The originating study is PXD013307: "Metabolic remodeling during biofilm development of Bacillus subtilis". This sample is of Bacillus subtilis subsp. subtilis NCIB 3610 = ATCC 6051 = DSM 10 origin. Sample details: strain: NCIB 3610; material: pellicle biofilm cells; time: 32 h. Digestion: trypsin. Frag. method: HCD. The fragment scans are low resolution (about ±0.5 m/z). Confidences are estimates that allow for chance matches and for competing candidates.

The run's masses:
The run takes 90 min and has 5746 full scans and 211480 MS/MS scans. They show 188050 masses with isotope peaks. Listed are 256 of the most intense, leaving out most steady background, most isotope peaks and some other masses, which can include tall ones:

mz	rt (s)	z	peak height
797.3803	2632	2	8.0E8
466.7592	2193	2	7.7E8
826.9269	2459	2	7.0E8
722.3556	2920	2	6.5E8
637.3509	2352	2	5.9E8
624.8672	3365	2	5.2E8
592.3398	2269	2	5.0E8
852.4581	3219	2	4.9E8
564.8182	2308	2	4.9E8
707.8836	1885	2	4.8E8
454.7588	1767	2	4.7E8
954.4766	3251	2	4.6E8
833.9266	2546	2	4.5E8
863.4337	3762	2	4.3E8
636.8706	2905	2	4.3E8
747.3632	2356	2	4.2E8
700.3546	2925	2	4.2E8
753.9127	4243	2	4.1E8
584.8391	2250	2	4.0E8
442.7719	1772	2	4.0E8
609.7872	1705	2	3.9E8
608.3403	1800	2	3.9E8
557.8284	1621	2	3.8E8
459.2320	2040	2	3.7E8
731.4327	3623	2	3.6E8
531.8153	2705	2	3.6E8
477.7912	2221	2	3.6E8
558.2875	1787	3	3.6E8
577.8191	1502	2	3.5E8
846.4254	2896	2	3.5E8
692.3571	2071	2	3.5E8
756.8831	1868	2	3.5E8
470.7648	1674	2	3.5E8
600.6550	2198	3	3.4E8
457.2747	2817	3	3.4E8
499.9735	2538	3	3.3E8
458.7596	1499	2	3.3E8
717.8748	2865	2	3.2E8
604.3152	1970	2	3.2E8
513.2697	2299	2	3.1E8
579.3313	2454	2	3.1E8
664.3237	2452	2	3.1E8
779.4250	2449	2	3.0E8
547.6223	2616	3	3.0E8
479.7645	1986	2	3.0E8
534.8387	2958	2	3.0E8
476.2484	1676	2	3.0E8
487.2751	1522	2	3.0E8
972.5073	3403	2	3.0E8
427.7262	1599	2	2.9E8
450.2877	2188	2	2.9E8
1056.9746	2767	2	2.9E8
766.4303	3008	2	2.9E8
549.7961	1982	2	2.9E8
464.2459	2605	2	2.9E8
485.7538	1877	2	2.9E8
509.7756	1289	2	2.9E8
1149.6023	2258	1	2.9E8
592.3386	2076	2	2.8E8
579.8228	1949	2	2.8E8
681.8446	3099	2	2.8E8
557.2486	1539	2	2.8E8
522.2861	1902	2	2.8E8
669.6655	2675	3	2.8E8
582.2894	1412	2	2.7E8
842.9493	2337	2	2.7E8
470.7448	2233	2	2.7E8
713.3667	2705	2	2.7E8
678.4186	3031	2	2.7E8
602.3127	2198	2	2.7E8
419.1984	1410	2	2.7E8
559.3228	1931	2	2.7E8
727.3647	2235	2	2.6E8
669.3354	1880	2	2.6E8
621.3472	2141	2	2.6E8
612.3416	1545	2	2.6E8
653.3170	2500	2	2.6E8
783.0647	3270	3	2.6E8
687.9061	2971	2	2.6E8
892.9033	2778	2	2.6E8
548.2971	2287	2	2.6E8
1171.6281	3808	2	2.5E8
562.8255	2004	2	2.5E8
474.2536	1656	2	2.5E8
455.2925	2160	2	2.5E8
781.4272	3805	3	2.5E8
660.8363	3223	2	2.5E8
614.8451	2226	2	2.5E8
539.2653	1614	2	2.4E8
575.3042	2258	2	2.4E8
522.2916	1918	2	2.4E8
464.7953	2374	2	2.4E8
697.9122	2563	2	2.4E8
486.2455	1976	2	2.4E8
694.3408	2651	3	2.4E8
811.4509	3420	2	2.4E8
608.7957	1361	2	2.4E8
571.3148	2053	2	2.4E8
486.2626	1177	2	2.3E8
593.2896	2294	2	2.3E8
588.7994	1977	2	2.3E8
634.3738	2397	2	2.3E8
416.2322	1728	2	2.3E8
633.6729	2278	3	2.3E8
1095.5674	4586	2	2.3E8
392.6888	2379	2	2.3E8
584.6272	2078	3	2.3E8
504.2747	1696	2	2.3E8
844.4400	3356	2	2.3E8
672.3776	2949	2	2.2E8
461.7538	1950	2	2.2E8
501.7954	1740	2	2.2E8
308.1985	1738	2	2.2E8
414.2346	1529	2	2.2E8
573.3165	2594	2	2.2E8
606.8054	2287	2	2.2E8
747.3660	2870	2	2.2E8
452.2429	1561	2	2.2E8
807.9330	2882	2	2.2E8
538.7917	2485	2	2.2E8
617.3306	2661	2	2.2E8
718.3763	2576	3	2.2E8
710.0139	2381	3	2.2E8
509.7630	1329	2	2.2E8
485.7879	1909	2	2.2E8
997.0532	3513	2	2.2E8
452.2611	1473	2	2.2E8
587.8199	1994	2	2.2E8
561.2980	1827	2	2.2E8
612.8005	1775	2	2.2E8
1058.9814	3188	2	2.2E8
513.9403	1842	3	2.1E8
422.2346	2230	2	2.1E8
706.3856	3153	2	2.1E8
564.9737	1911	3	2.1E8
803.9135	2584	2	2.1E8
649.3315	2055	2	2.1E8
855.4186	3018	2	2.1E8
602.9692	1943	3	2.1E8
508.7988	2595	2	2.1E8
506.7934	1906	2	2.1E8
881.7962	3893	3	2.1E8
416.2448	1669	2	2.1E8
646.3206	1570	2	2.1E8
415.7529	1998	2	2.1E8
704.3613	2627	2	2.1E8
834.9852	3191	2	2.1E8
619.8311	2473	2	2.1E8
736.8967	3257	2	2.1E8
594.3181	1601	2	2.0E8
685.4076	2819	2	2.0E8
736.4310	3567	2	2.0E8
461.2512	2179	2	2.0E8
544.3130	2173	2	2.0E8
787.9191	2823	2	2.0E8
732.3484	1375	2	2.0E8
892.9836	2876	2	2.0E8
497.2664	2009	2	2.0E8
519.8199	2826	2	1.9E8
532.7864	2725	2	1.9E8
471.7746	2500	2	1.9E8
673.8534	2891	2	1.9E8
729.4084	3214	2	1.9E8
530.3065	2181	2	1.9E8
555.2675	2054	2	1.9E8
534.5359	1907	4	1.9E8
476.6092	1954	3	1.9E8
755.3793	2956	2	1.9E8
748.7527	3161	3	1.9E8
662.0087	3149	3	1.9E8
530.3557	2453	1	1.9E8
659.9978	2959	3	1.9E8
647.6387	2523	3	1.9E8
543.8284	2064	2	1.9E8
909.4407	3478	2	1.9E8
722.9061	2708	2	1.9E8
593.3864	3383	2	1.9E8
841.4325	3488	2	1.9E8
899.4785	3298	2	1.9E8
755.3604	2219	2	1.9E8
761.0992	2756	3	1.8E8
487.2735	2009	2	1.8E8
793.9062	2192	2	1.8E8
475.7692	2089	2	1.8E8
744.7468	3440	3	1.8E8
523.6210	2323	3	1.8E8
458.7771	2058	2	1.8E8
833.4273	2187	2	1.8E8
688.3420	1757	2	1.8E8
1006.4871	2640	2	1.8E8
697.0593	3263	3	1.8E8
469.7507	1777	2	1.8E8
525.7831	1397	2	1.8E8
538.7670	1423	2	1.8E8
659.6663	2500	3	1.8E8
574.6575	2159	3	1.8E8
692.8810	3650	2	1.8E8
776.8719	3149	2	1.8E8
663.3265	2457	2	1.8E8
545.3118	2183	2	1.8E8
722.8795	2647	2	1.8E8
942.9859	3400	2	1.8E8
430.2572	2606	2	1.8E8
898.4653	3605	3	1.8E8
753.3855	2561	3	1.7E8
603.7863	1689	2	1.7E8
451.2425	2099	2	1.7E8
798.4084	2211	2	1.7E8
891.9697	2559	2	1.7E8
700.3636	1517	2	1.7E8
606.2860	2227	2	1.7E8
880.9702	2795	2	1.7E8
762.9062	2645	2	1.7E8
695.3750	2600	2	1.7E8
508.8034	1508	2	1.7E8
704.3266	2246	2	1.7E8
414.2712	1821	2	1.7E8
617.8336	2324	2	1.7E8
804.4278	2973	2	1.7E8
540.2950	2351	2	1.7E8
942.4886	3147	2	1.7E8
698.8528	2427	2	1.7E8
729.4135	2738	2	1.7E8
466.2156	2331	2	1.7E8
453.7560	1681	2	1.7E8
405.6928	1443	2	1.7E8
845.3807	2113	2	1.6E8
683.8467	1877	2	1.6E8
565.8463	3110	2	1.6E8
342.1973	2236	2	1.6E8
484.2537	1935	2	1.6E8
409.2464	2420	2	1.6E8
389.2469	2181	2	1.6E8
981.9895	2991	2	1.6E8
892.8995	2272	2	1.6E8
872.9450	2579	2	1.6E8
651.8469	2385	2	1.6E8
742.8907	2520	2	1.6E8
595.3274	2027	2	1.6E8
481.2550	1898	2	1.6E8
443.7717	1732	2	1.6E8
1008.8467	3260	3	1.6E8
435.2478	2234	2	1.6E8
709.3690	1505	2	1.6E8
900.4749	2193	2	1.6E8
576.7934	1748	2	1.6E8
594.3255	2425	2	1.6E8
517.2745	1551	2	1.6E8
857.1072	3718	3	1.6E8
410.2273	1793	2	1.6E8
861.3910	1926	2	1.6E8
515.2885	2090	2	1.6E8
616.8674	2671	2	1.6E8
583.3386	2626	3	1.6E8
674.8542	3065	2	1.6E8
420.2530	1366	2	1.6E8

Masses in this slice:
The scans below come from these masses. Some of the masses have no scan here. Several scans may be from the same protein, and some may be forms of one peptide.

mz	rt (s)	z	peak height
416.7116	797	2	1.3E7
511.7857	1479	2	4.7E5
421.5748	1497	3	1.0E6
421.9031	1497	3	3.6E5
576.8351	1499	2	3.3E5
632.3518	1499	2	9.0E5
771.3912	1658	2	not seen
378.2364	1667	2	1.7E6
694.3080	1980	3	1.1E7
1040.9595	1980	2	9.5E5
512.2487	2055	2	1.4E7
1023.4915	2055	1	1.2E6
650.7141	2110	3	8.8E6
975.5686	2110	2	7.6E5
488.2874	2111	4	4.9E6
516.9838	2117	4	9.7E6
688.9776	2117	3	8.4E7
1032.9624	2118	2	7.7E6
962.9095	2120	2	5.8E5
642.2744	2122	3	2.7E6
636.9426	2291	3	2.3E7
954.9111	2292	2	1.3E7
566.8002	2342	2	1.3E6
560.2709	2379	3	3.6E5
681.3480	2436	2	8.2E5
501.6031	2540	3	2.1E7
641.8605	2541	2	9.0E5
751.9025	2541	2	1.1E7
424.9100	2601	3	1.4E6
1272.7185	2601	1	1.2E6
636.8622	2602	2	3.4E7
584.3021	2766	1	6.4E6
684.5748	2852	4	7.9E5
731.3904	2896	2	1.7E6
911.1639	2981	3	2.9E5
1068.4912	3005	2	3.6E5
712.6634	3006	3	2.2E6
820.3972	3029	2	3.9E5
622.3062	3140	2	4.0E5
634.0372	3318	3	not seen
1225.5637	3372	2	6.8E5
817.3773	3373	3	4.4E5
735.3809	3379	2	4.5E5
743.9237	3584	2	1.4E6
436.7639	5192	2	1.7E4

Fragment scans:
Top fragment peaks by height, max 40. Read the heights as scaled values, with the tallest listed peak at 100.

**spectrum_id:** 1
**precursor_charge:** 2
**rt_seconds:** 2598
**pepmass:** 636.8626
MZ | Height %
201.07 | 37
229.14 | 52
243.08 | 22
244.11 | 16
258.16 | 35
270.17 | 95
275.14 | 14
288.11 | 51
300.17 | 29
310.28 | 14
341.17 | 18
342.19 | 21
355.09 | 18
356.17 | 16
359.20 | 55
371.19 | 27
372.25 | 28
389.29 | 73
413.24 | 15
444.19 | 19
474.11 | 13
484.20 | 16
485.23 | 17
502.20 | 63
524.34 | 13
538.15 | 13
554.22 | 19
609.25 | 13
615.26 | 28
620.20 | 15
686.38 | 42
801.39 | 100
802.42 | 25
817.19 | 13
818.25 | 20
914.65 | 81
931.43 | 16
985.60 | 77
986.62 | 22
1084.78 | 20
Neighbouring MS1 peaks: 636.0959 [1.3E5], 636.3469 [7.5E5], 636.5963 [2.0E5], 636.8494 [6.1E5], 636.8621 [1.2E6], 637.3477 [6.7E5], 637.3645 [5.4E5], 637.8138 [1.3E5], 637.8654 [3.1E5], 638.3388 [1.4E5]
Interpretation: TSVAIDAILNQK
Match confidence: 99%
Other possibilities: -
Assignments: {"275.14": "y2", "389.29": "y3", "502.20": "y4", "615.26": "y5", "686.38": "y6", "801.39": "y7", "914.65": "y8", "985.60": "y9", "1084.78": "y10", "288.11": "b3", "359.20": "b4", "258.16": "y2-NH3", "371.19": "y3-H2O", "372.25": "y3-NH3", "485.23": "y4-NH3", "270.17": "b3-H2O", "341.17": "b4-H2O", "444.19": "a5", "484.20": "y4-H2O or y9-H2O++", "802.42": "y7 13C", "986.62": "y9 13C"}

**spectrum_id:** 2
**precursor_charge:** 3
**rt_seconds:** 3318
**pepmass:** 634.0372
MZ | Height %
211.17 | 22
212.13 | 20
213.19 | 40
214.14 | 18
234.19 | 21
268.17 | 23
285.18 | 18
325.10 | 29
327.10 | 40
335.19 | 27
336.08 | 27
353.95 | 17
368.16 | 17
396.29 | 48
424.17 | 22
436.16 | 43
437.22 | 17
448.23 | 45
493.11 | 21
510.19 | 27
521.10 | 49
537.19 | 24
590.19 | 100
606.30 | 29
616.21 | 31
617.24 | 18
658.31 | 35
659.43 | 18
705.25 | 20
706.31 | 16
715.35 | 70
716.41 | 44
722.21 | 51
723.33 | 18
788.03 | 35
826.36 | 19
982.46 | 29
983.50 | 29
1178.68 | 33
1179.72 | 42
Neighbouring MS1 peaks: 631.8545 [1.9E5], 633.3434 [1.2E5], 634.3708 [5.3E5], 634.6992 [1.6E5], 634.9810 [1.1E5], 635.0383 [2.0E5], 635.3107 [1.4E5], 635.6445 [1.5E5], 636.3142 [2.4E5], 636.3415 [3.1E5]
Interpretation: IVNPLGQPVD(-h2o)GLGPILTSK
Match confidence: 80%
Other possibilities: -
Assignments: {"234.19": "y2", "335.19": "y3", "448.23": "y4", "658.31": "y6", "715.35": "y7", "982.46": "y10", "1178.68": "y12", "590.19": "y12++", "213.19": "b2", "327.10": "b3", "424.17": "b4", "722.21": "b7", "705.25": "b7-NH3", "537.19": "b5 or b11++", "659.43": "y6 13C", "723.33": "b7 13C"}

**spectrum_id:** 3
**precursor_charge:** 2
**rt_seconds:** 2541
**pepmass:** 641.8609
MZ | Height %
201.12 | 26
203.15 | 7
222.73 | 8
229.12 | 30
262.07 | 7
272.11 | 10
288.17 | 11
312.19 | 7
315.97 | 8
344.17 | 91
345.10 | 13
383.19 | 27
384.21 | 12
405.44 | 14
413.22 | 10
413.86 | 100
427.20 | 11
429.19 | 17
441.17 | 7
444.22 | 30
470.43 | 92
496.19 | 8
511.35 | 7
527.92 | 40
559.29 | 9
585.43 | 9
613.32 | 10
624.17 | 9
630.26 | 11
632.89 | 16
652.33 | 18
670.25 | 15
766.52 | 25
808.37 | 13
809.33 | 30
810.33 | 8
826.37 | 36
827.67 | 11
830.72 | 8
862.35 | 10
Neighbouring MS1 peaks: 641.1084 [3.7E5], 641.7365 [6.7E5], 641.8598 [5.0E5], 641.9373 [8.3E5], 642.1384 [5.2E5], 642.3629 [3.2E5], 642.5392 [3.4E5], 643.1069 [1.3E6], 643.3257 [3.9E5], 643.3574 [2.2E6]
Interpretation: LDDIPVADIRR
Match confidence: 99%
Other possibilities: -
Assignments: {"444.22": "y3", "559.29": "y4", "630.26": "y5", "826.37": "y7", "413.86": "y7++", "470.43": "y8++", "527.92": "y9++", "585.43": "y10++", "229.12": "b2", "344.17": "b3", "427.20": "y3-NH3", "613.32": "y5-NH3", "808.37": "y7-H2O", "201.12": "a2", "429.19": "a4", "632.89": "parent-H2O++"}

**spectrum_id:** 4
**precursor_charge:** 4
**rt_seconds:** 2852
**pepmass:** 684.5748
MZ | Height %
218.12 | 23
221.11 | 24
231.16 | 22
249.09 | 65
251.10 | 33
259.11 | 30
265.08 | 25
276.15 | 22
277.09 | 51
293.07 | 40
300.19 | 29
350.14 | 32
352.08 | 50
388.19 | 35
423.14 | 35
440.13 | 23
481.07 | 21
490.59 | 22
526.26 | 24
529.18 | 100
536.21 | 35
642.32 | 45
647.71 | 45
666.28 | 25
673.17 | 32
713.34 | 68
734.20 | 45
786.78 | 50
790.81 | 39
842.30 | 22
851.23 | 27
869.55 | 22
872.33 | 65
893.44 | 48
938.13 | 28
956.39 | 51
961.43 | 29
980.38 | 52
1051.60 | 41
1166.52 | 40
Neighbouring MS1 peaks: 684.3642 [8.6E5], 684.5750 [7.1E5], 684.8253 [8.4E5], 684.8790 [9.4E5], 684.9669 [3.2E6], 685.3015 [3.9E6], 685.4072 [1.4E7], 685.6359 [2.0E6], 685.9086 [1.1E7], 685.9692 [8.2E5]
Interpretation: FEEEYYMYLDQNHKDLLDGIAK at M+1
Match confidence: 60%
Other possibilities: FEEEYYMYLDQN(deam)HKDLLDGIAK (prob. 20%); FEEEYYMYLDQ(deam)NHKDLLDGIAK (prob. 5%)
Assignments, taking the likeliest candidate: {"218.12": "y2", "388.19": "y4", "790.81": "y14++", "872.33": "y15++", "277.09": "b2", "249.09": "a2", "734.20": "y13++ or y18+++"}

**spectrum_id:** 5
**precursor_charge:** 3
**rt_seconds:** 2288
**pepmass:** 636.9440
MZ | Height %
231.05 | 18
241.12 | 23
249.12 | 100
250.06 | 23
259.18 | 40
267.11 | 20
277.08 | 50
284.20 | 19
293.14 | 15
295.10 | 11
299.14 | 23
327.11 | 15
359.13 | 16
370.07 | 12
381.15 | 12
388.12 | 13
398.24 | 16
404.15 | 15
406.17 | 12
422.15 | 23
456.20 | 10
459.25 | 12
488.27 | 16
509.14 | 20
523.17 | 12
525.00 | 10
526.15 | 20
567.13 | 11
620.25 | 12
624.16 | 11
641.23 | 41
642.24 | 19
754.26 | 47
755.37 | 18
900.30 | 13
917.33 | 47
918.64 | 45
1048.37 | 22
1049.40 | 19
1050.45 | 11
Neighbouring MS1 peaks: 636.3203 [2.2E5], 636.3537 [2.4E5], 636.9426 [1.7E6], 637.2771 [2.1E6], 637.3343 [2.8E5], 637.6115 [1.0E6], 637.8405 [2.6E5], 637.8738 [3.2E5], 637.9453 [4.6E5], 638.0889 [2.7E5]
Interpretation: FEEEYYMYLDQNHK
Match confidence: 99%
Other possibilities: -
Assignments: {"284.20": "y2", "398.24": "y3", "526.15": "y4", "641.23": "y5", "754.26": "y6", "917.33": "y7", "459.25": "y7++", "1048.37": "y8", "525.00": "y8++", "277.08": "b2", "406.17": "b3", "267.11": "y2-NH3", "381.15": "y3-NH3", "509.14": "y4-NH3", "624.16": "y5-NH3", "900.30": "y7-NH3", "388.12": "b3-H2O", "249.12": "a2", "642.24": "y5 13C", "755.37": "y6 13C"}

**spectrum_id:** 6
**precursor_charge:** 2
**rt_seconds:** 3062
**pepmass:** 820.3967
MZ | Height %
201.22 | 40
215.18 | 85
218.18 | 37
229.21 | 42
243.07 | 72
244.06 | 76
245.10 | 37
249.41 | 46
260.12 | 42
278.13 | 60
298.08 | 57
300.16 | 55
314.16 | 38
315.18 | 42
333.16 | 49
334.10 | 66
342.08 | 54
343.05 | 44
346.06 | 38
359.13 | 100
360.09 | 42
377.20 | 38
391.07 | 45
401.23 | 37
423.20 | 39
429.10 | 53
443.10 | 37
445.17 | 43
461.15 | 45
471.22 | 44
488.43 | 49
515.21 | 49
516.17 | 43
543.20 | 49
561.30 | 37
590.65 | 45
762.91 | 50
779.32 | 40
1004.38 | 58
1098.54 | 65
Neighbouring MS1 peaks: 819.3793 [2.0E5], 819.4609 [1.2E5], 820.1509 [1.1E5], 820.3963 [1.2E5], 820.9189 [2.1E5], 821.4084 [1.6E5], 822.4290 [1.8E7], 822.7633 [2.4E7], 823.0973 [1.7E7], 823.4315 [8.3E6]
Interpretation: DQDMIC(cam)VYVAIGQK
Match confidence: 90%
Other possibilities: -
Assignments: {"445.17": "y4", "244.06": "b2", "359.13": "b3", "314.16": "y3-H2O", "762.91": "y13++ or b6"}

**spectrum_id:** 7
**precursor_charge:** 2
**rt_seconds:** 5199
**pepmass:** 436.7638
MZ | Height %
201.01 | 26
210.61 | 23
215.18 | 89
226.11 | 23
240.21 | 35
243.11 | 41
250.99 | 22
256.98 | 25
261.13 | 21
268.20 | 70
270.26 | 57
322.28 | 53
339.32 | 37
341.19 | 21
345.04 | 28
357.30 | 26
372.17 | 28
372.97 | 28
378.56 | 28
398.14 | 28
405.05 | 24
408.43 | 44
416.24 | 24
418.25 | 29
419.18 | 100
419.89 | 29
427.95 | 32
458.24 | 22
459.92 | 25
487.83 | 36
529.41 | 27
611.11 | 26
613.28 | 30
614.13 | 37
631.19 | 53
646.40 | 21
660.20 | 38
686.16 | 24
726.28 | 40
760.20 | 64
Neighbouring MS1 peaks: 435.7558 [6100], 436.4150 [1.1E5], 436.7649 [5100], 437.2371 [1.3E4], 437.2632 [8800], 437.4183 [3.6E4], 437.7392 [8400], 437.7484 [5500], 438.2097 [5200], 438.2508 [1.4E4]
Interpretation: unknown

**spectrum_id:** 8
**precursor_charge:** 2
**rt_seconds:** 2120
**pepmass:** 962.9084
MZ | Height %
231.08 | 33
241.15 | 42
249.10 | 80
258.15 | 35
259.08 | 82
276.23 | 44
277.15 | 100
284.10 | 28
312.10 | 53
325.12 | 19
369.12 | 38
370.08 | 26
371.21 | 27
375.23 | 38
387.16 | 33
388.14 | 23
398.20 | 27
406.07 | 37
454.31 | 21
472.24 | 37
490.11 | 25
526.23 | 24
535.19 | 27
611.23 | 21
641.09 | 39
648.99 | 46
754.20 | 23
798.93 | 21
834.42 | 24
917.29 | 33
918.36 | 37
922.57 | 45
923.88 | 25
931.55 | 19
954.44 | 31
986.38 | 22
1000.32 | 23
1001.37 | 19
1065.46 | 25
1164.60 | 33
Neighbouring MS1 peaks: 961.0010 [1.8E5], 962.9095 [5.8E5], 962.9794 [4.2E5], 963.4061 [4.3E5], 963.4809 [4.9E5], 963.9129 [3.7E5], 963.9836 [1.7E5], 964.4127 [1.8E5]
Compared with scan 5, the neutral mass is about 15.99 Da heavier. The peaks in common include scan 5's b2, b3, y2, y3, y4, y5, y6 and y7.
Interpretation: FEEEYYM(ox)YLDQNHK
Match confidence: 99%
Other possibilities: -
Assignments: {"284.10": "y2", "398.20": "y3", "526.23": "y4", "641.09": "y5", "754.20": "y6", "917.29": "y7", "277.15": "b2", "406.07": "b3", "535.19": "b4", "259.08": "b2-H2O", "249.10": "a2"}

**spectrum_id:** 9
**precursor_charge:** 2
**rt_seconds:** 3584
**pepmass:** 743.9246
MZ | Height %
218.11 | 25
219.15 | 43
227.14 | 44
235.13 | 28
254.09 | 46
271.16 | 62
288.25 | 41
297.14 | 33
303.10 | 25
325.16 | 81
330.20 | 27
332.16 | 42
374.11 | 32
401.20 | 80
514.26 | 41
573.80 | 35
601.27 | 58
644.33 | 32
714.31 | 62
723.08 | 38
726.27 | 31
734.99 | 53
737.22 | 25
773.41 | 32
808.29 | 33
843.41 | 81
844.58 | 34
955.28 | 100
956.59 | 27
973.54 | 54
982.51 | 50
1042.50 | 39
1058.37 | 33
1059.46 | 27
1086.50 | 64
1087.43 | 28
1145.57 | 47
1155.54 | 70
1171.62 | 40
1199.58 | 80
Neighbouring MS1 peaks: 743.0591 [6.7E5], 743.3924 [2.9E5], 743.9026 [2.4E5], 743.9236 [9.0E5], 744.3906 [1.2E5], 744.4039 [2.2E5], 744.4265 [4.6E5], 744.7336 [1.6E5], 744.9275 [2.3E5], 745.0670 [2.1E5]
Interpretation: (pyro)-QAAAYRELSLLLR
Match confidence: 99%
Other possibilities: -
Assignments: {"288.25": "y2", "401.20": "y3", "514.26": "y4", "601.27": "y5", "714.31": "y6", "843.41": "y7", "254.09": "b3", "325.16": "b4", "644.33": "b6", "773.41": "b7", "973.54": "b9", "1086.50": "b10", "1199.58": "b11", "956.59": "b9-NH3", "734.99": "parent-H2O++", "844.58": "y7 13C", "1087.43": "b10 13C"}

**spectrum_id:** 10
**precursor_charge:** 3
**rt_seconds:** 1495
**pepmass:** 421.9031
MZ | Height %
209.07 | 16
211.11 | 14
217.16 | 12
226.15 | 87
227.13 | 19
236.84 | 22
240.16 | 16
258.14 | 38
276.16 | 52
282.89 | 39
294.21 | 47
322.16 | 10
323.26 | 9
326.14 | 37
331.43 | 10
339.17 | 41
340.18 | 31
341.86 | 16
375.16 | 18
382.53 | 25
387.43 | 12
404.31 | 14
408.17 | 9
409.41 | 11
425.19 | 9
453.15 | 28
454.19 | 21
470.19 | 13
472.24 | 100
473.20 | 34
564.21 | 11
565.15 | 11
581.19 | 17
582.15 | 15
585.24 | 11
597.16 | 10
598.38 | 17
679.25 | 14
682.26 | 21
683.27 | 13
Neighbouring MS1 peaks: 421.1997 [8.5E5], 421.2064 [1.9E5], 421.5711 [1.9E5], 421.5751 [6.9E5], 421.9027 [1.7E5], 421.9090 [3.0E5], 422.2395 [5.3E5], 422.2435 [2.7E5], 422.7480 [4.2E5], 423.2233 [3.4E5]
Interpretation: (pyro)-QDLNKPLPVEK
Match confidence: 99%
Other possibilities: -
Assignments: {"276.16": "y2", "375.16": "y3", "472.24": "y4", "236.84": "y4++", "585.24": "y5", "682.26": "y6", "341.86": "y6++", "679.25": "b6", "209.07": "b2-H2O", "322.16": "b3-H2O", "473.20": "y4 13C"}

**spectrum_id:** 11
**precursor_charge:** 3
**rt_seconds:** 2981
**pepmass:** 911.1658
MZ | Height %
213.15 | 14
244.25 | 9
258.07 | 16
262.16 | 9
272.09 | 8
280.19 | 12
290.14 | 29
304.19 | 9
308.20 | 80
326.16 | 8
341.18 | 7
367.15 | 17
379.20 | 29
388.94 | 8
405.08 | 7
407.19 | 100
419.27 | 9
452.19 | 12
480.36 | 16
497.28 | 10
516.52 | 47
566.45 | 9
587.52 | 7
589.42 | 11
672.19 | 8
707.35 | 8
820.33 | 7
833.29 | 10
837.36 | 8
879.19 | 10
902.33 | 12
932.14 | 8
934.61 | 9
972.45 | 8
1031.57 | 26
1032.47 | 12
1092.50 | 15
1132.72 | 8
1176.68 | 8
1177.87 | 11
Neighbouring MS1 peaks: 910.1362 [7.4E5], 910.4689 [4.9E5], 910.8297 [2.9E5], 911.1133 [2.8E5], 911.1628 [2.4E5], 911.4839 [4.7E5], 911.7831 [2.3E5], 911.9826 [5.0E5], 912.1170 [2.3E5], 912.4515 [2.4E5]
Interpretation: TGAHIINLGQGNPDLPTPPHIVEALR at M+1
Match confidence: 90%
Other possibilities: -
Assignments: {"587.52": "y5", "837.36": "y7", "419.27": "y7++", "934.61": "y8", "1031.57": "y9", "516.52": "y9++", "1132.72": "y10", "367.15": "b4", "480.36": "b5", "707.35": "b7", "1176.68": "b12", "341.18": "y3-H2O", "1177.87": "b23-H2O++", "452.19": "a5", "1032.47": "y9 13C"}

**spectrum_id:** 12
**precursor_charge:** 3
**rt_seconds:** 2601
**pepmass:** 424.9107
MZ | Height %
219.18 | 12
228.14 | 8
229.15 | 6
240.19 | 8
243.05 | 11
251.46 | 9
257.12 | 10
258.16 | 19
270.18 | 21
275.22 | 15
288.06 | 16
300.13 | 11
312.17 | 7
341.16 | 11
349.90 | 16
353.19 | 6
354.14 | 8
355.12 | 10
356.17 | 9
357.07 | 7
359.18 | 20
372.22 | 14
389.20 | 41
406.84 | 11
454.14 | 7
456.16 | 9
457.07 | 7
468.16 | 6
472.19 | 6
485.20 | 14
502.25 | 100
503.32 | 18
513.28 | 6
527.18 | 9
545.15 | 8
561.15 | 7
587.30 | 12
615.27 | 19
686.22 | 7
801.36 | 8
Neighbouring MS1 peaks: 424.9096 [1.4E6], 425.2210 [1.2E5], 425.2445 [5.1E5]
The same neutral mass as scan 1, at another charge and at about the same time. Shared peaks include that scan's b3, b4, y2, y3, y4, y5 and y7.
Interpretation: TSVAIDAILNQK
Match confidence: 99%
Other possibilities: -
Assignments: {"275.22": "y2", "389.20": "y3", "502.25": "y4", "615.27": "y5", "801.36": "y7", "288.06": "b3", "359.18": "b4", "472.19": "b5", "587.30": "b6", "257.12": "y2-H2O", "258.16": "y2-NH3", "372.22": "y3-NH3", "270.18": "b3-H2O", "341.16": "b4-H2O", "503.32": "y4 13C"}

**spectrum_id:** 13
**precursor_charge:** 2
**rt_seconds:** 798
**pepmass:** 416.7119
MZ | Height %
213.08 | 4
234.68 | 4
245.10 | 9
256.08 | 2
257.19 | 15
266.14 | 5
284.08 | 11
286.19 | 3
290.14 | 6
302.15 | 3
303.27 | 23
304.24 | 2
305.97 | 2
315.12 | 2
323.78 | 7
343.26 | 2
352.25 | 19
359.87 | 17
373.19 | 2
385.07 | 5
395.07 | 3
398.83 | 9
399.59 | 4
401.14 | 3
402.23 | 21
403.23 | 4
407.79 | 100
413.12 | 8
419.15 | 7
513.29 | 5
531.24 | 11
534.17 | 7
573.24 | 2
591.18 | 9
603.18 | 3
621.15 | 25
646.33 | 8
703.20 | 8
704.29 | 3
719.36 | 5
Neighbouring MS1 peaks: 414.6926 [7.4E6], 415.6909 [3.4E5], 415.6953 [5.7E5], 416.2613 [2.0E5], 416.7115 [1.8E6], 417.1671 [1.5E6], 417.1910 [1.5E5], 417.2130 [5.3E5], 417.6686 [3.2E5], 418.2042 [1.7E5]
Interpretation: EGDEVKR
Match confidence: 99%
Other possibilities: -
Assignments: {"303.27": "y2", "402.23": "y3", "531.24": "y4", "266.14": "y4++", "646.33": "y5", "323.78": "y5++", "352.25": "y6++", "302.15": "b3", "286.19": "y2-NH3", "513.29": "y4-H2O", "257.19": "y4-H2O++", "284.08": "b3-H2O", "413.12": "b4-H2O", "407.79": "parent-H2O++", "403.23": "y3 13C"}

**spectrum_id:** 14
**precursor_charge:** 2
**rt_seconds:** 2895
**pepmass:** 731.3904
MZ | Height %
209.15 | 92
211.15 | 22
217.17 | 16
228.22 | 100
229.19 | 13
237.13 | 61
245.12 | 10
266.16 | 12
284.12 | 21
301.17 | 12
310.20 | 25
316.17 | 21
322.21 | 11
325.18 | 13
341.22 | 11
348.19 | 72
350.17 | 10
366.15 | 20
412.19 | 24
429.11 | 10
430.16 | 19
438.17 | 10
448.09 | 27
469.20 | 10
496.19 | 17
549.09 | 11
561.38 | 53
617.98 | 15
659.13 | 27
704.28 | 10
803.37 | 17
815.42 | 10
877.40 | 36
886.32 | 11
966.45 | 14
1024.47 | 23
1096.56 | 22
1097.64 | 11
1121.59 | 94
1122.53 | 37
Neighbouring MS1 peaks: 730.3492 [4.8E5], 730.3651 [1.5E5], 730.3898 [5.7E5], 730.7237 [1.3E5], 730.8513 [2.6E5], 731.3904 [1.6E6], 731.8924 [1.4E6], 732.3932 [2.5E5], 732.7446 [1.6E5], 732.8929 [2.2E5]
Interpretation: LNLPFGSLQETSR
Match confidence: 90%
Other possibilities: -
Assignments: {"877.40": "y8", "1024.47": "y9", "1121.59": "y10", "561.38": "y10++", "617.98": "y11++", "228.22": "b2", "341.22": "b3", "438.17": "b4", "245.12": "y2-NH3", "803.37": "y7-NH3", "211.15": "b2-NH3", "1122.53": "y10 13C"}

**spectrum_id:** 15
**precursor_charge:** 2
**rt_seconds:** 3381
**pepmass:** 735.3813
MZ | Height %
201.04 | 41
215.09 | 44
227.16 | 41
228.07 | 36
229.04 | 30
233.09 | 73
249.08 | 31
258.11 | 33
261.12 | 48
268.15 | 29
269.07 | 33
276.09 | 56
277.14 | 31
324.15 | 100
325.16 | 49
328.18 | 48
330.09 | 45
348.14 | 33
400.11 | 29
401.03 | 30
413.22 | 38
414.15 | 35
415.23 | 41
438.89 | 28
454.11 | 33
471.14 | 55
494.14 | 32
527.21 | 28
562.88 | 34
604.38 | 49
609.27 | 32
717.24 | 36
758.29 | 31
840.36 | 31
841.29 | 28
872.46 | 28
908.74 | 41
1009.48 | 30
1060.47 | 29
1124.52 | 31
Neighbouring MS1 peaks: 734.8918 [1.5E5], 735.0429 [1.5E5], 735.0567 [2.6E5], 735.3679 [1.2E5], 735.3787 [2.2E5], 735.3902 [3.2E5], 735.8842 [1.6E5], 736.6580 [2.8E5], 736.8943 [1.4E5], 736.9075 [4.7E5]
Interpretation: LFSLTEAVDFAEK
Match confidence: 99%
Other possibilities: -
Assignments: {"276.09": "y2", "494.14": "y4", "609.27": "y5", "1009.48": "y9", "261.12": "b2", "348.14": "b3", "330.09": "b3-H2O", "233.09": "a2"}

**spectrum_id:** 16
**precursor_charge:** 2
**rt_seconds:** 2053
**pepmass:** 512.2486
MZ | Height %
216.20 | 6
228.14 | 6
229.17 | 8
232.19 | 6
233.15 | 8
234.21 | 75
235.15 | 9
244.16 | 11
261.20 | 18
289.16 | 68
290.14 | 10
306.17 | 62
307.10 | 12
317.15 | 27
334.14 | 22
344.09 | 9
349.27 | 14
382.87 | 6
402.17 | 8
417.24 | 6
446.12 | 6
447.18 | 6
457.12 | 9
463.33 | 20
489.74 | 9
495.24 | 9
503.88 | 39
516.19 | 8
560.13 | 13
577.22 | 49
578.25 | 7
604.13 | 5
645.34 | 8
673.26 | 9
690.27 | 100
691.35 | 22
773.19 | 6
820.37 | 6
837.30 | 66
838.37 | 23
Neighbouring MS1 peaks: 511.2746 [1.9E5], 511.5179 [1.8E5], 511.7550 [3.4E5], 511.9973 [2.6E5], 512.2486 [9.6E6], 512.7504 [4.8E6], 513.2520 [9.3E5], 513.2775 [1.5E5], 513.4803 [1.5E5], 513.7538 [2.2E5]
Interpretation: WFINNDSK
Match confidence: 99%
Other possibilities: -
Assignments: {"234.21": "y2", "349.27": "y3", "463.33": "y4", "232.19": "y4++", "577.22": "y5", "289.16": "y5++", "690.27": "y6", "837.30": "y7", "334.14": "b2", "216.20": "y2-H2O", "446.12": "y4-NH3", "560.13": "y5-NH3", "673.26": "y6-NH3", "820.37": "y7-NH3", "773.19": "b6-NH3", "306.17": "a2", "578.25": "y5 13C", "691.35": "y6 13C", "838.37": "y7 13C"}

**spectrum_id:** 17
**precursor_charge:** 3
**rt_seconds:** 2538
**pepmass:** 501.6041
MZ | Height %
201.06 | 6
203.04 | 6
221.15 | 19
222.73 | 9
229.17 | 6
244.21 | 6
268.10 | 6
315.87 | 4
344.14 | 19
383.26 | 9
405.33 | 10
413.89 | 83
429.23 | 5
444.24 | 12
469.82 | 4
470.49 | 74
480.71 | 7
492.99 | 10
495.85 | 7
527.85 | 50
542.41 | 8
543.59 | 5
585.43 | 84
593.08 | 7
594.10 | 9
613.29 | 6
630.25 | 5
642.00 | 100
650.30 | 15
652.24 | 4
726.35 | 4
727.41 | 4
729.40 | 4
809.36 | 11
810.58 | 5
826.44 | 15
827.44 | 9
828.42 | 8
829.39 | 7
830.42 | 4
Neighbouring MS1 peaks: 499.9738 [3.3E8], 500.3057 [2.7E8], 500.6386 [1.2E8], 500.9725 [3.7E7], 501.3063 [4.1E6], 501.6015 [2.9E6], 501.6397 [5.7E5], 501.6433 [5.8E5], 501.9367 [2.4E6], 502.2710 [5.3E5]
Against scan 3, this peptide measures about 220.08 Da heavier. The two peak together, so the shorter may have broken off the longer in the ion source. Recurring here: scan 3's y3, y5, y7, y7++, y8++, y9++ and y10++.
Interpretation: GYLDDIPVADIRR
Match confidence: 99%
Other possibilities: -
Assignments: {"444.24": "y3", "222.73": "y3++", "630.25": "y5", "729.40": "y6", "826.44": "y7", "413.89": "y7++", "470.49": "y8++", "527.85": "y9++", "585.43": "y10++", "642.00": "y11++", "221.15": "b2", "542.41": "y4-NH3", "613.29": "y5-NH3", "809.36": "y7-NH3", "203.04": "b2-H2O", "827.44": "y7 13C"}

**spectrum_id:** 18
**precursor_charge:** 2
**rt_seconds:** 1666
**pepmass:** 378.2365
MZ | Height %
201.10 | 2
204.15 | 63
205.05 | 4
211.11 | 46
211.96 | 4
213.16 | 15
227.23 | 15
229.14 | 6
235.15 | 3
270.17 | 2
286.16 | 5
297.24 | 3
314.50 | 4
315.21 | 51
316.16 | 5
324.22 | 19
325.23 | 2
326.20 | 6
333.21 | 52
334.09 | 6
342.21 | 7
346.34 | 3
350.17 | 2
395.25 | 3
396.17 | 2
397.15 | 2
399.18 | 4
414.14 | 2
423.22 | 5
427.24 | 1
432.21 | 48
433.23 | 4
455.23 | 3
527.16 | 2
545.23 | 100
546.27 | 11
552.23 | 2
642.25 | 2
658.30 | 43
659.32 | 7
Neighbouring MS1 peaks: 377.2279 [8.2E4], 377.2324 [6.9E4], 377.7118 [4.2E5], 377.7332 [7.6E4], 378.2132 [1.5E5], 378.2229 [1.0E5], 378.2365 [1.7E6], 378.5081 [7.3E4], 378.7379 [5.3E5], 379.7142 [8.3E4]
Interpretation: PIIVEGK
Match confidence: 99%
Other possibilities: -
Assignments: {"204.15": "y2", "333.21": "y3", "432.21": "y4", "545.23": "y5", "658.30": "y6", "211.11": "b2", "324.22": "b3", "423.22": "b4", "414.14": "y4-H2O", "395.25": "a4", "433.23": "y4 13C", "546.27": "y5 13C", "659.32": "y6 13C"}

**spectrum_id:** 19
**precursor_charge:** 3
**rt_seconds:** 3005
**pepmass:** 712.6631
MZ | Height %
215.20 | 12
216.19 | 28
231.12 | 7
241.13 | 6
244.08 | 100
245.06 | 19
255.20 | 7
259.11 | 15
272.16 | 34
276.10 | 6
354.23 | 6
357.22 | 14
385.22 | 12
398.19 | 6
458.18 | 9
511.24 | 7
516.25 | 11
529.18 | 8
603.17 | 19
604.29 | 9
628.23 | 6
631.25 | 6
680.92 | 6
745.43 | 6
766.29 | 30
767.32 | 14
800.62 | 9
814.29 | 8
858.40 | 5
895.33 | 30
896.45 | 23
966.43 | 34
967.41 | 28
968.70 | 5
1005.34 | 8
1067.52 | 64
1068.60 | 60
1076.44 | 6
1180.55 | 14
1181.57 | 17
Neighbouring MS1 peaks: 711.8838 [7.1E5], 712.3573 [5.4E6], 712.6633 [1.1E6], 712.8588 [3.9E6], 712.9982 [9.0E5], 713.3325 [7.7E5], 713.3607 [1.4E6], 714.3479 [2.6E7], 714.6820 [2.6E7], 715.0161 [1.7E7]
Interpretation: EELFQEVGQAFEAEHNMK
Match confidence: 90%
Other possibilities: -
Assignments: {"529.18": "y4", "1005.34": "y8", "1076.44": "y9", "603.17": "y10++", "680.92": "y12++", "745.43": "y13++", "259.11": "b2", "511.24": "y4-H2O", "241.13": "b2-H2O", "354.23": "b3-H2O", "231.12": "a2", "800.62": "y14-H2O++ or y14-NH3++"}

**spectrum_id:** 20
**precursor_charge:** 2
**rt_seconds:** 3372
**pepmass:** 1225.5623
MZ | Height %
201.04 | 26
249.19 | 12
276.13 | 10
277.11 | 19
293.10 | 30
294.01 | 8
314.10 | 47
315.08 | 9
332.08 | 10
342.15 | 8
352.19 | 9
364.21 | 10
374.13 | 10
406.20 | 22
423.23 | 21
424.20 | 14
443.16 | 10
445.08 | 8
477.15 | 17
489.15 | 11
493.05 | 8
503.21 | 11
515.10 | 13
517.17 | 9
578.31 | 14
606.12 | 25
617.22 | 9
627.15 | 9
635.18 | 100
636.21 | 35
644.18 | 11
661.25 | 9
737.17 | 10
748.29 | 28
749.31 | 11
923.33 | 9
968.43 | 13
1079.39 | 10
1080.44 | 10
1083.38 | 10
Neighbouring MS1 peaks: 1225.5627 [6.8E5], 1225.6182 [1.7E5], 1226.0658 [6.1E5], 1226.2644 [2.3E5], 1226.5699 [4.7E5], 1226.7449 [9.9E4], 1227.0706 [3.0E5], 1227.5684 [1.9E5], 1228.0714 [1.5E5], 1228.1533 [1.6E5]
Interpretation: AELYEMPLYEENGYLPDFEK
Match confidence: 99%
Other possibilities: -
Assignments: {"276.13": "y2", "423.23": "y3", "635.18": "y5", "748.29": "y6", "968.43": "y8", "201.04": "b2", "314.10": "b3", "477.15": "b4", "606.12": "b5", "737.17": "b6", "406.20": "y3-NH3", "617.22": "y5-H2O", "578.31": "a5", "636.21": "y5 13C", "749.31": "y6 13C"}

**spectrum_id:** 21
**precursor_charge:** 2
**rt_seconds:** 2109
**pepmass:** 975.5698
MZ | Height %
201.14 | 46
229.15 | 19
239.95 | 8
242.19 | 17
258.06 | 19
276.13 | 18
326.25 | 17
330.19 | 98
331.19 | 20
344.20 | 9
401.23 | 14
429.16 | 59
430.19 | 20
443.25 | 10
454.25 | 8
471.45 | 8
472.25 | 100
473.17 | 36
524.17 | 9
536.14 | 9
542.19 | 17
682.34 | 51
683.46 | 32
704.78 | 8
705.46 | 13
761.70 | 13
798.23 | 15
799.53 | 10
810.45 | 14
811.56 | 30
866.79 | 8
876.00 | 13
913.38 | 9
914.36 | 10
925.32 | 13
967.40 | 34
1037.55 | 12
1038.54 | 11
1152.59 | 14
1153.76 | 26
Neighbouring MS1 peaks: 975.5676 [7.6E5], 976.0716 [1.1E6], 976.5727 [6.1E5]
Compared with scan 10, the neutral mass is about 686.44 Da heavier. The peaks in common include scan 10's y2, y4 and y6.
Interpretation: TVEVLKQDLNKPLPVEK
Match confidence: 99%
Other possibilities: -
Assignments: {"276.13": "y2", "472.25": "y4", "682.34": "y6", "810.45": "y7", "1037.55": "y9", "1152.59": "y10", "704.78": "y12++", "761.70": "y13++", "925.32": "y16++", "201.14": "b2", "330.19": "b3", "429.16": "b4", "542.19": "b5", "913.38": "b8", "258.06": "y2-H2O", "454.25": "y4-H2O", "524.17": "b5-H2O", "401.23": "a4", "967.40": "parent-NH3++", "430.19": "b4 13C", "473.17": "y4 13C"}

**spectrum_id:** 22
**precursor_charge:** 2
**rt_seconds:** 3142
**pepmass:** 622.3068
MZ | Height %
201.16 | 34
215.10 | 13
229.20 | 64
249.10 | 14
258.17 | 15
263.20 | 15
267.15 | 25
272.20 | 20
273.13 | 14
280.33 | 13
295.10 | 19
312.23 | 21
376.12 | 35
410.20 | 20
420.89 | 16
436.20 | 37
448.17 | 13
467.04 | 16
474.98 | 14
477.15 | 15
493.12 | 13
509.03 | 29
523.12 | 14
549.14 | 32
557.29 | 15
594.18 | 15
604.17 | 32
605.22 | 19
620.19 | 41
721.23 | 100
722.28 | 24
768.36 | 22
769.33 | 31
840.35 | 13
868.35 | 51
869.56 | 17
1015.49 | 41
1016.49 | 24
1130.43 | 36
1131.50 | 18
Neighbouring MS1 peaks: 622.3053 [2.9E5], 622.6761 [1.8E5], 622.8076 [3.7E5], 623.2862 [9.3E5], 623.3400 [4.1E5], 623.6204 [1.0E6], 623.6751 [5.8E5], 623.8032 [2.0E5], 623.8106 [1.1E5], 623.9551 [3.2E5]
Interpretation: IDFFTALC(cam)EK
Match confidence: 99%
Other possibilities: -
Assignments: {"436.20": "y3", "549.14": "y4", "620.19": "y5", "721.23": "y6", "868.35": "y7", "1015.49": "y8", "1130.43": "y9", "229.20": "b2", "376.12": "b3", "523.12": "b4", "258.17": "y2-H2O", "201.16": "a2", "722.28": "y6 13C", "1016.49": "y8 13C", "1131.50": "y9 13C"}

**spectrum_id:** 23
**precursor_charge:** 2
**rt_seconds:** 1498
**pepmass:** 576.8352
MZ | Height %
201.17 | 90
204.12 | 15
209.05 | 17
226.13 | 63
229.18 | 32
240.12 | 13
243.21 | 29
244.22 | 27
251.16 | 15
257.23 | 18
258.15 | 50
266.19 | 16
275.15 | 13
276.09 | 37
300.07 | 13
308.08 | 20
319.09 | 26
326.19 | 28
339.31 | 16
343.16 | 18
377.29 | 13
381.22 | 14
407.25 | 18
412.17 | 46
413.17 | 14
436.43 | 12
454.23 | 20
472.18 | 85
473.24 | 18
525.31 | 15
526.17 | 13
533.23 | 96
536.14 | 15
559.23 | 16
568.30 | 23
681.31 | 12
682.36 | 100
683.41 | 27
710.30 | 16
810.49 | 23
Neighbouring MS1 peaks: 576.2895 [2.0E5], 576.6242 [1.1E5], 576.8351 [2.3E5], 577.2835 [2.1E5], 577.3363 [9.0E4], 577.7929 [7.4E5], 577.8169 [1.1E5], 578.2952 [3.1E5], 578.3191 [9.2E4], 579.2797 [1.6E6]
Relative to scan 21, the neutral mass is about 797.47 Da lighter. The peaks in common include that scan's y2, y4, y6 and y7.
Interpretation: DLNKPLPVEK
Match confidence: 99%
Other possibilities: -
Assignments: {"276.09": "y2", "472.18": "y4", "682.36": "y6", "810.49": "y7", "229.18": "b2", "343.16": "b3", "681.31": "b6", "258.15": "y2-H2O", "326.19": "b3-NH3", "201.17": "a2", "454.23": "b4-NH3 or y4-H2O", "473.24": "y4 13C", "683.41": "y6 13C"}

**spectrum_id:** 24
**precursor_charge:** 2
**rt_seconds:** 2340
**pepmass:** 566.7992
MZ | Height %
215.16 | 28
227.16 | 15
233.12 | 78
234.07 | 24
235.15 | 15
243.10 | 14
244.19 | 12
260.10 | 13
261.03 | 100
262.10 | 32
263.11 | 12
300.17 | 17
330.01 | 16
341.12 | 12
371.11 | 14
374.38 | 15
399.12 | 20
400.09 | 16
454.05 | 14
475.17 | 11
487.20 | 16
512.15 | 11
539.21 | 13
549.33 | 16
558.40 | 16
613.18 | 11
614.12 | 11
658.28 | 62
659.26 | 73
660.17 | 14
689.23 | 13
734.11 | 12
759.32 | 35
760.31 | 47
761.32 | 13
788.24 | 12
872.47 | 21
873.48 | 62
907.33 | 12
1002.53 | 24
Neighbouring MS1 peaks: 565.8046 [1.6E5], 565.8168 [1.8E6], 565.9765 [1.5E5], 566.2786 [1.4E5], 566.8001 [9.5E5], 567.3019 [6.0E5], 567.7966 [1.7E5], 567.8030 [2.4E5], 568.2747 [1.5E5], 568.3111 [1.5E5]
Interpretation: MEITPSDVIK
Match confidence: 99%
Other possibilities: -
Assignments: {"260.10": "y2", "658.28": "y6", "759.32": "y7", "872.47": "y8", "261.03": "b2", "374.38": "b3", "475.17": "b4", "659.26": "b6", "873.48": "b8", "341.12": "y3-H2O", "233.12": "a2", "243.10": "b2-H2O or y2-NH3", "660.17": "b6 13C"}

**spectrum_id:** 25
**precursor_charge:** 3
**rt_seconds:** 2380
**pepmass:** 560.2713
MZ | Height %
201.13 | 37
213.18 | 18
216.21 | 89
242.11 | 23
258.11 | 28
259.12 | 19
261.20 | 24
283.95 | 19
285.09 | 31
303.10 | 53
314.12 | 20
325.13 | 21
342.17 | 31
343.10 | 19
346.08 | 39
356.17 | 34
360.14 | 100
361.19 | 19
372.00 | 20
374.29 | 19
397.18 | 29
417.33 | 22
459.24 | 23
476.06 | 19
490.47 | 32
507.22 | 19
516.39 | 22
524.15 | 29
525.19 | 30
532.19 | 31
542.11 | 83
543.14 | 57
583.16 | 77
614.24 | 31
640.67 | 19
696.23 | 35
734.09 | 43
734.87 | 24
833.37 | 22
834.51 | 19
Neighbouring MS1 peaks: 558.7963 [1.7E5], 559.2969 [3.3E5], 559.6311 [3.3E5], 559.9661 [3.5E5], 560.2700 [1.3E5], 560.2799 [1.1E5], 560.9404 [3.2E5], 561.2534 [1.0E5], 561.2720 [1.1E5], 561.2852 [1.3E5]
Interpretation: EASLNPSFHGYGPFR
Match confidence: 90%
Other possibilities: -
Assignments: {"476.06": "y4", "833.37": "y7", "417.33": "y7++", "583.16": "y10++", "201.13": "b2", "696.23": "y6 or y12++"}

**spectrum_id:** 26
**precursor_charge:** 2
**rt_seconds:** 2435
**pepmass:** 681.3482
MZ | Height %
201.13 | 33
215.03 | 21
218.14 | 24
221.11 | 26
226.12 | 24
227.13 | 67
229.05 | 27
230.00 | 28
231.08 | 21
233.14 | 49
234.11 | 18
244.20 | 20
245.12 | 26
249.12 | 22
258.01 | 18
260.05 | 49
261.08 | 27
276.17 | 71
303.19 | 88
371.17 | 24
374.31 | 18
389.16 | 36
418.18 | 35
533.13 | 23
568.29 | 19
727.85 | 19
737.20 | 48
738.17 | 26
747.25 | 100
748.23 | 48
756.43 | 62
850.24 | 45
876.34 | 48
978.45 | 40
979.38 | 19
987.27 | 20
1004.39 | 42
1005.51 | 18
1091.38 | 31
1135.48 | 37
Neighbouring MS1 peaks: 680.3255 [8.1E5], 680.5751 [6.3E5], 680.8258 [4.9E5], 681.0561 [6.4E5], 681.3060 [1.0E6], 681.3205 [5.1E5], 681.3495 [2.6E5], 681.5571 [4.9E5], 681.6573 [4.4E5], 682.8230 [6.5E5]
Interpretation: LLMQEPFQEAR
Match confidence: 99%
Other possibilities: -
Assignments: {"747.25": "y6", "374.31": "y6++", "876.34": "y7", "1004.39": "y8", "1135.48": "y9", "568.29": "y9++", "227.13": "b2", "229.05": "y2-NH3", "748.23": "y6 13C", "1005.51": "y8 13C"}

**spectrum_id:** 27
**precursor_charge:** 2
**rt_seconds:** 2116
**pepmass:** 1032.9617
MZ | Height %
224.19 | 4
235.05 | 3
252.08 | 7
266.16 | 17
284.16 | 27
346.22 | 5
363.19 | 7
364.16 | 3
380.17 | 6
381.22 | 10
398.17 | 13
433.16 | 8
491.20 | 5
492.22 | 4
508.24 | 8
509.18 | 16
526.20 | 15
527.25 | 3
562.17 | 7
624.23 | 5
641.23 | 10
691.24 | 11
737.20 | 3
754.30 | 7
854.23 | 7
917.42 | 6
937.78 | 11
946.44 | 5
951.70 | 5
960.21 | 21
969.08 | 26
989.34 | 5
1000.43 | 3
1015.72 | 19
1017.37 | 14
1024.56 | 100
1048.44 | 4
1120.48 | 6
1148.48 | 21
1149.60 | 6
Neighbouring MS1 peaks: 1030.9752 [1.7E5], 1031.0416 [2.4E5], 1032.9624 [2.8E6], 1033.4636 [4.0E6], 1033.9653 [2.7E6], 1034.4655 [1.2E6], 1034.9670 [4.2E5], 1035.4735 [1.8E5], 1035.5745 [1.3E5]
Against scan 5, the neutral mass is about 156.10 Da heavier. Recurring here: that scan's y2, y3, y4, y5, y6, y7 and y8. Shifted by that mass: that scan's b2 to 433.16 (b3 here), b3 to 562.17 (b4 here).
Interpretation: RFEEEYYMYLDQNHK
Match confidence: 99%
Other possibilities: -
Assignments: {"284.16": "y2", "398.17": "y3", "526.20": "y4", "641.23": "y5", "754.30": "y6", "917.42": "y7", "1048.44": "y8", "433.16": "b3", "562.17": "b4", "691.24": "b5", "854.23": "b6", "1017.37": "b7", "1148.48": "b8", "266.16": "y2-H2O", "380.17": "y3-H2O", "381.22": "y3-NH3", "508.24": "y4-H2O", "624.23": "y5-NH3", "1000.43": "b7-NH3", "989.34": "a7", "1120.48": "a8", "509.18": "y4-NH3 or b7++", "527.25": "y4 13C", "1149.60": "b8 13C"}

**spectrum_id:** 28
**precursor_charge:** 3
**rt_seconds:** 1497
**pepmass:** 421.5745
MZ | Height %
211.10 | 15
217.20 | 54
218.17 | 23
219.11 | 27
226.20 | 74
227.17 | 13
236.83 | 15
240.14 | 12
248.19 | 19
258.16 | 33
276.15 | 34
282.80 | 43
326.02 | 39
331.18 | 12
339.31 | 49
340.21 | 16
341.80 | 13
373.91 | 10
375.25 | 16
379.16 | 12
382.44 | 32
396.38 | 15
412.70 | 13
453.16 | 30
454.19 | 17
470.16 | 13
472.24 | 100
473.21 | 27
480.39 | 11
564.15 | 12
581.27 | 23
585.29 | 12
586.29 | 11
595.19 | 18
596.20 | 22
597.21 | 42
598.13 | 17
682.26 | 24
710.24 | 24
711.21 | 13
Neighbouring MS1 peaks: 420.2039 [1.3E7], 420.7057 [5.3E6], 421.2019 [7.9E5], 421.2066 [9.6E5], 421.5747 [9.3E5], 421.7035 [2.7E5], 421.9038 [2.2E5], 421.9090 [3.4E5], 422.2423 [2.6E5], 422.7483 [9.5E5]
Compared with scan 10, the neutral mass is about 0.99 Da lighter. Shared peaks include scan 10's y2, y3, y4, y4++, y5 and y6++.
Interpretation: QD(-h2o)LNKPLPVEK
Match confidence: 75%
Other possibilities: -
Assignments: {"276.15": "y2", "375.25": "y3", "472.24": "y4", "236.83": "y4++", "585.29": "y5", "341.80": "y6++", "226.20": "b2", "453.16": "b4", "581.27": "b5", "396.38": "b7++", "258.16": "y2-H2O", "473.21": "y4 13C"}

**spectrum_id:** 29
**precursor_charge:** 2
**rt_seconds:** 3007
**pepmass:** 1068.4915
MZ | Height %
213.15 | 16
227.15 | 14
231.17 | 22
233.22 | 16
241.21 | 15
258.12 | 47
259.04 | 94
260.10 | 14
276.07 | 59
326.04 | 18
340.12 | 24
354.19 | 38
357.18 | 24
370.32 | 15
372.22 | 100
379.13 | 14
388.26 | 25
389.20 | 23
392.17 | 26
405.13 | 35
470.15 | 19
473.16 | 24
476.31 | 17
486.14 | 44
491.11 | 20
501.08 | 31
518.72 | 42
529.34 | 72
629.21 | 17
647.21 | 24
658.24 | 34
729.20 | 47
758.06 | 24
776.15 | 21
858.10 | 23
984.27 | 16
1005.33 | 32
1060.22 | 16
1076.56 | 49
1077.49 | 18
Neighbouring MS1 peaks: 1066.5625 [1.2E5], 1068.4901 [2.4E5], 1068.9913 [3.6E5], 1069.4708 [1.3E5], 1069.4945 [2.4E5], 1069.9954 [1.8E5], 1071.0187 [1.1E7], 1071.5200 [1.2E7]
The same neutral mass as scan 19, in a different charge state and at about the same time. The peaks in common include scan 19's b2, y4, y8 and y9.
Interpretation: EELFQEVGQAFEAEHNMK
Match confidence: 99%
Other possibilities: -
Assignments: {"392.17": "y3", "529.34": "y4", "658.24": "y5", "729.20": "y6", "1005.33": "y8", "1076.56": "y9", "259.04": "b2", "372.22": "b3", "647.21": "b5", "776.15": "b6", "241.21": "b2-H2O", "354.19": "b3-H2O", "501.08": "b4-H2O", "629.21": "b5-H2O", "231.17": "a2", "491.11": "a4", "858.10": "y7 or b7-NH3", "1077.49": "y9 13C"}

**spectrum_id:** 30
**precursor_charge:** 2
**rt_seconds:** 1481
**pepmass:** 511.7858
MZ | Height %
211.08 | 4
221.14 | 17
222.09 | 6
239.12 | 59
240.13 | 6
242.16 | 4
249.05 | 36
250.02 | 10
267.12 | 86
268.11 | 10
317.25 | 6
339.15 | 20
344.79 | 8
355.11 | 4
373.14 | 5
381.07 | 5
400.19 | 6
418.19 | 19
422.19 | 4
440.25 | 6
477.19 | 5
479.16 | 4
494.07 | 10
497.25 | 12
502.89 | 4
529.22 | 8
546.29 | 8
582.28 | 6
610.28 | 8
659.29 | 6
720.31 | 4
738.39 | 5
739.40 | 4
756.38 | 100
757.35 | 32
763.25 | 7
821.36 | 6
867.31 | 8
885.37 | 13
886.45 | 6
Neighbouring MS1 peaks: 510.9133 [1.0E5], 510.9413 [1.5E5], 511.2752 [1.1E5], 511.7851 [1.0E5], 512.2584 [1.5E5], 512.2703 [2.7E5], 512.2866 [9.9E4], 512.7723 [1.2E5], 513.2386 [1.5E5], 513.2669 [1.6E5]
Interpretation: HEPLQTGIK
Match confidence: 99%
Other possibilities: -
Assignments: {"317.25": "y3", "418.19": "y4", "546.29": "y5", "659.29": "y6", "756.38": "y7", "885.37": "y8", "267.12": "b2", "477.19": "b4", "763.25": "b7", "242.16": "y2-H2O", "400.19": "y4-H2O", "529.22": "y5-NH3", "738.39": "y7-H2O", "867.31": "y8-H2O", "249.05": "b2-H2O", "344.79": "b6-H2O++", "239.12": "a2", "502.89": "parent-H2O++", "757.35": "y7 13C", "886.45": "y8 13C"}

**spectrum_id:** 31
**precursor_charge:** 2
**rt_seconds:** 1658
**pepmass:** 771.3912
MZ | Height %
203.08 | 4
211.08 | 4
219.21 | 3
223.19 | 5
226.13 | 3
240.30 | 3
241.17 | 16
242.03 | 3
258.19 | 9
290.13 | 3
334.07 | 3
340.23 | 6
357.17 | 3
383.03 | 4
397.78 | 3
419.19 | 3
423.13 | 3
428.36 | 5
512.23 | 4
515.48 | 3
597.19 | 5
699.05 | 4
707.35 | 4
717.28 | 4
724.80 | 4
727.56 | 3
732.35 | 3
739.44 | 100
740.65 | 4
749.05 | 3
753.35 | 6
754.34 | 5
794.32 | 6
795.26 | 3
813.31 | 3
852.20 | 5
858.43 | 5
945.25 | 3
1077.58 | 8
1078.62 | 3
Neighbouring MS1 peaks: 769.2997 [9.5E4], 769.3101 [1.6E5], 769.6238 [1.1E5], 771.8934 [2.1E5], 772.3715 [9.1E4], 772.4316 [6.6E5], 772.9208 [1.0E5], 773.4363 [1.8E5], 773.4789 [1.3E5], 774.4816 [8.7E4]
Interpretation: TRPIESPAPGVM(ox)DR
Match confidence: 90%
Other possibilities: -
Assignments: {"290.13": "y2", "858.43": "y8", "945.25": "y9", "258.19": "b2", "597.19": "b5", "852.20": "b8", "419.19": "y3-H2O", "241.17": "b2-NH3", "753.35": "a7", "1077.58": "a11"}

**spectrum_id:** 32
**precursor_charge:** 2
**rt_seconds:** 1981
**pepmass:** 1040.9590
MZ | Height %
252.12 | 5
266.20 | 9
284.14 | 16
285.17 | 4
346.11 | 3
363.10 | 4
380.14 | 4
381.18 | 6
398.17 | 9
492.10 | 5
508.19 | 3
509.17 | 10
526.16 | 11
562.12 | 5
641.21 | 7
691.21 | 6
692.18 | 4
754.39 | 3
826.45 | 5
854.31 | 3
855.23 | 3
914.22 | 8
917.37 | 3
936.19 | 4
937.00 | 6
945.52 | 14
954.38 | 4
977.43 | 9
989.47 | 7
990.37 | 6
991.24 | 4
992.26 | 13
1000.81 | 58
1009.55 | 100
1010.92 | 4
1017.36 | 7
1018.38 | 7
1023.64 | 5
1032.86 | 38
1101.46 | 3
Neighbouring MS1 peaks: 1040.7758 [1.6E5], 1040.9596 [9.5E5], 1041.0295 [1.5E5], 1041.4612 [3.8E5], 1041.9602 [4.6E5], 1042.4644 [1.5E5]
Compared with scan 27, the neutral mass is about 15.99 Da heavier. The peaks in common include that scan's b6, b7, y2, y3, y4, y5, y6 and y7.
Interpretation: RFEEEYYM(ox)YLDQNHK
Match confidence: 99%
Other possibilities: -
Assignments: {"284.14": "y2", "398.17": "y3", "526.16": "y4", "641.21": "y5", "754.39": "y6", "917.37": "y7", "562.12": "b4", "691.21": "b5", "854.31": "b6", "1017.36": "b7", "266.20": "y2-H2O", "380.14": "y3-H2O", "381.18": "y3-NH3", "508.19": "y4-H2O", "509.17": "y4-NH3 or b7++", "1032.86": "parent-NH3++"}

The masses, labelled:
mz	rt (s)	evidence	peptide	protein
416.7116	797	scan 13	EGDEVKR	atpA
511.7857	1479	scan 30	HEPLQTGIK	atpA
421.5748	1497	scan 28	QD(-h2o)LNKPLPVEK (uncertain)	atpA, if the peptide is right
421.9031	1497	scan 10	(pyro)-QDLNKPLPVEK	atpA
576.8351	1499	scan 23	DLNKPLPVEK	atpA
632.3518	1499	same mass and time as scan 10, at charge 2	(pyro)-QDLNKPLPVEK	atpA
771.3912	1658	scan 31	TRPIESPAPGVM(ox)DR	atpA
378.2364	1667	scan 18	PIIVEGK	yokD
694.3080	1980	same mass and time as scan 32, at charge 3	RFEEEYYM(ox)YLDQNHK	atpA
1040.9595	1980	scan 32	RFEEEYYM(ox)YLDQNHK	atpA
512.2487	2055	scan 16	WFINNDSK	yokD
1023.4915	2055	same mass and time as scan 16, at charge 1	WFINNDSK	yokD
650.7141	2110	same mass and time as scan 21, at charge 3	TVEVLKQDLNKPLPVEK	atpA
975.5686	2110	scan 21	TVEVLKQDLNKPLPVEK	atpA
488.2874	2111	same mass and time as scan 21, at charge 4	TVEVLKQDLNKPLPVEK	atpA
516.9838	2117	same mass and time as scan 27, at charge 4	RFEEEYYMYLDQNHK	atpA
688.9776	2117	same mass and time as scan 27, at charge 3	RFEEEYYMYLDQNHK	atpA
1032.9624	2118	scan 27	RFEEEYYMYLDQNHK	atpA
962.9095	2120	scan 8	FEEEYYM(ox)YLDQNHK	atpA
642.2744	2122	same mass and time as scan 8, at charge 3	FEEEYYM(ox)YLDQNHK	atpA
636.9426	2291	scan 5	FEEEYYMYLDQNHK	atpA
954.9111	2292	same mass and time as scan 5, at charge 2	FEEEYYMYLDQNHK	atpA
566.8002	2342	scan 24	MEITPSDVIK	bacF
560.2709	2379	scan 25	EASLNPSFHGYGPFR	bacF
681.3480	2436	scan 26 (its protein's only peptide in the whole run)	LLMQEPFQEAR	ypuI (rests on one peptide)
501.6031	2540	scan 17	GYLDDIPVADIRR	atpA
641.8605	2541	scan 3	LDDIPVADIRR	atpA
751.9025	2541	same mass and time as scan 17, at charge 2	GYLDDIPVADIRR	atpA
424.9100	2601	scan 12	TSVAIDAILNQK	atpA
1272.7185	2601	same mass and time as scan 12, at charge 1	TSVAIDAILNQK	atpA
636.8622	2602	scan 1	TSVAIDAILNQK	atpA
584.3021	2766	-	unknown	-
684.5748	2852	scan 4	FEEEYYMYLDQNHKDLLDGIAK at M+1 (uncertain)	atpA
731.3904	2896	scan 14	LNLPFGSLQETSR	bacF
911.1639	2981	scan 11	TGAHIINLGQGNPDLPTPPHIVEALR at M+1	bacF
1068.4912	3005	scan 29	EELFQEVGQAFEAEHNMK	yokD
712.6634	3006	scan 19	EELFQEVGQAFEAEHNMK	yokD
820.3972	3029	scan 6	DQDMIC(cam)VYVAIGQK	atpA
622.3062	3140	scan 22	IDFFTALC(cam)EK	bacF
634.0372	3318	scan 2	IVNPLGQPVD(-h2o)GLGPILTSK (uncertain)	atpA, if the peptide is right
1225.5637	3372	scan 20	AELYEMPLYEENGYLPDFEK	bacF
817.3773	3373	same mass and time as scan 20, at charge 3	AELYEMPLYEENGYLPDFEK	bacF
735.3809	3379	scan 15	LFSLTEAVDFAEK	yokD
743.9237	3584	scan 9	(pyro)-QAAAYRELSLLLR	atpA
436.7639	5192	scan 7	unknown	-

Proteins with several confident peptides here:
- Scans 1, 3, 4, 5, 6, 8, 9, 10, 12, 13, 17, 21, 23, 27, 30, 31 and 32: 14 peptides of ATP synthase subunit alpha (atpA, P37808). These scans cover residues 84-90, 126-139, 143-151, 176-201, 266-278, 416-432 and 443-477 of its 502 residues. Scans 2 and 28 may belong here too.
- Scans 11, 14, 20, 22, 24 and 25: 6 peptides of Transaminase BacF (bacF, P39643). These scans cover residues 1-10, 30-70, 140-159, 302-311 and 387-399 of its 399 residues.
- Scans 15, 16, 18, 19 and 29: 4 peptides of SPbeta prophage-derived aminoglycoside N(3')-acetyltransferase-like protein YokD (yokD, O32003). These scans cover residues 201-207, 220-237 and 248-268 of its 272 residues.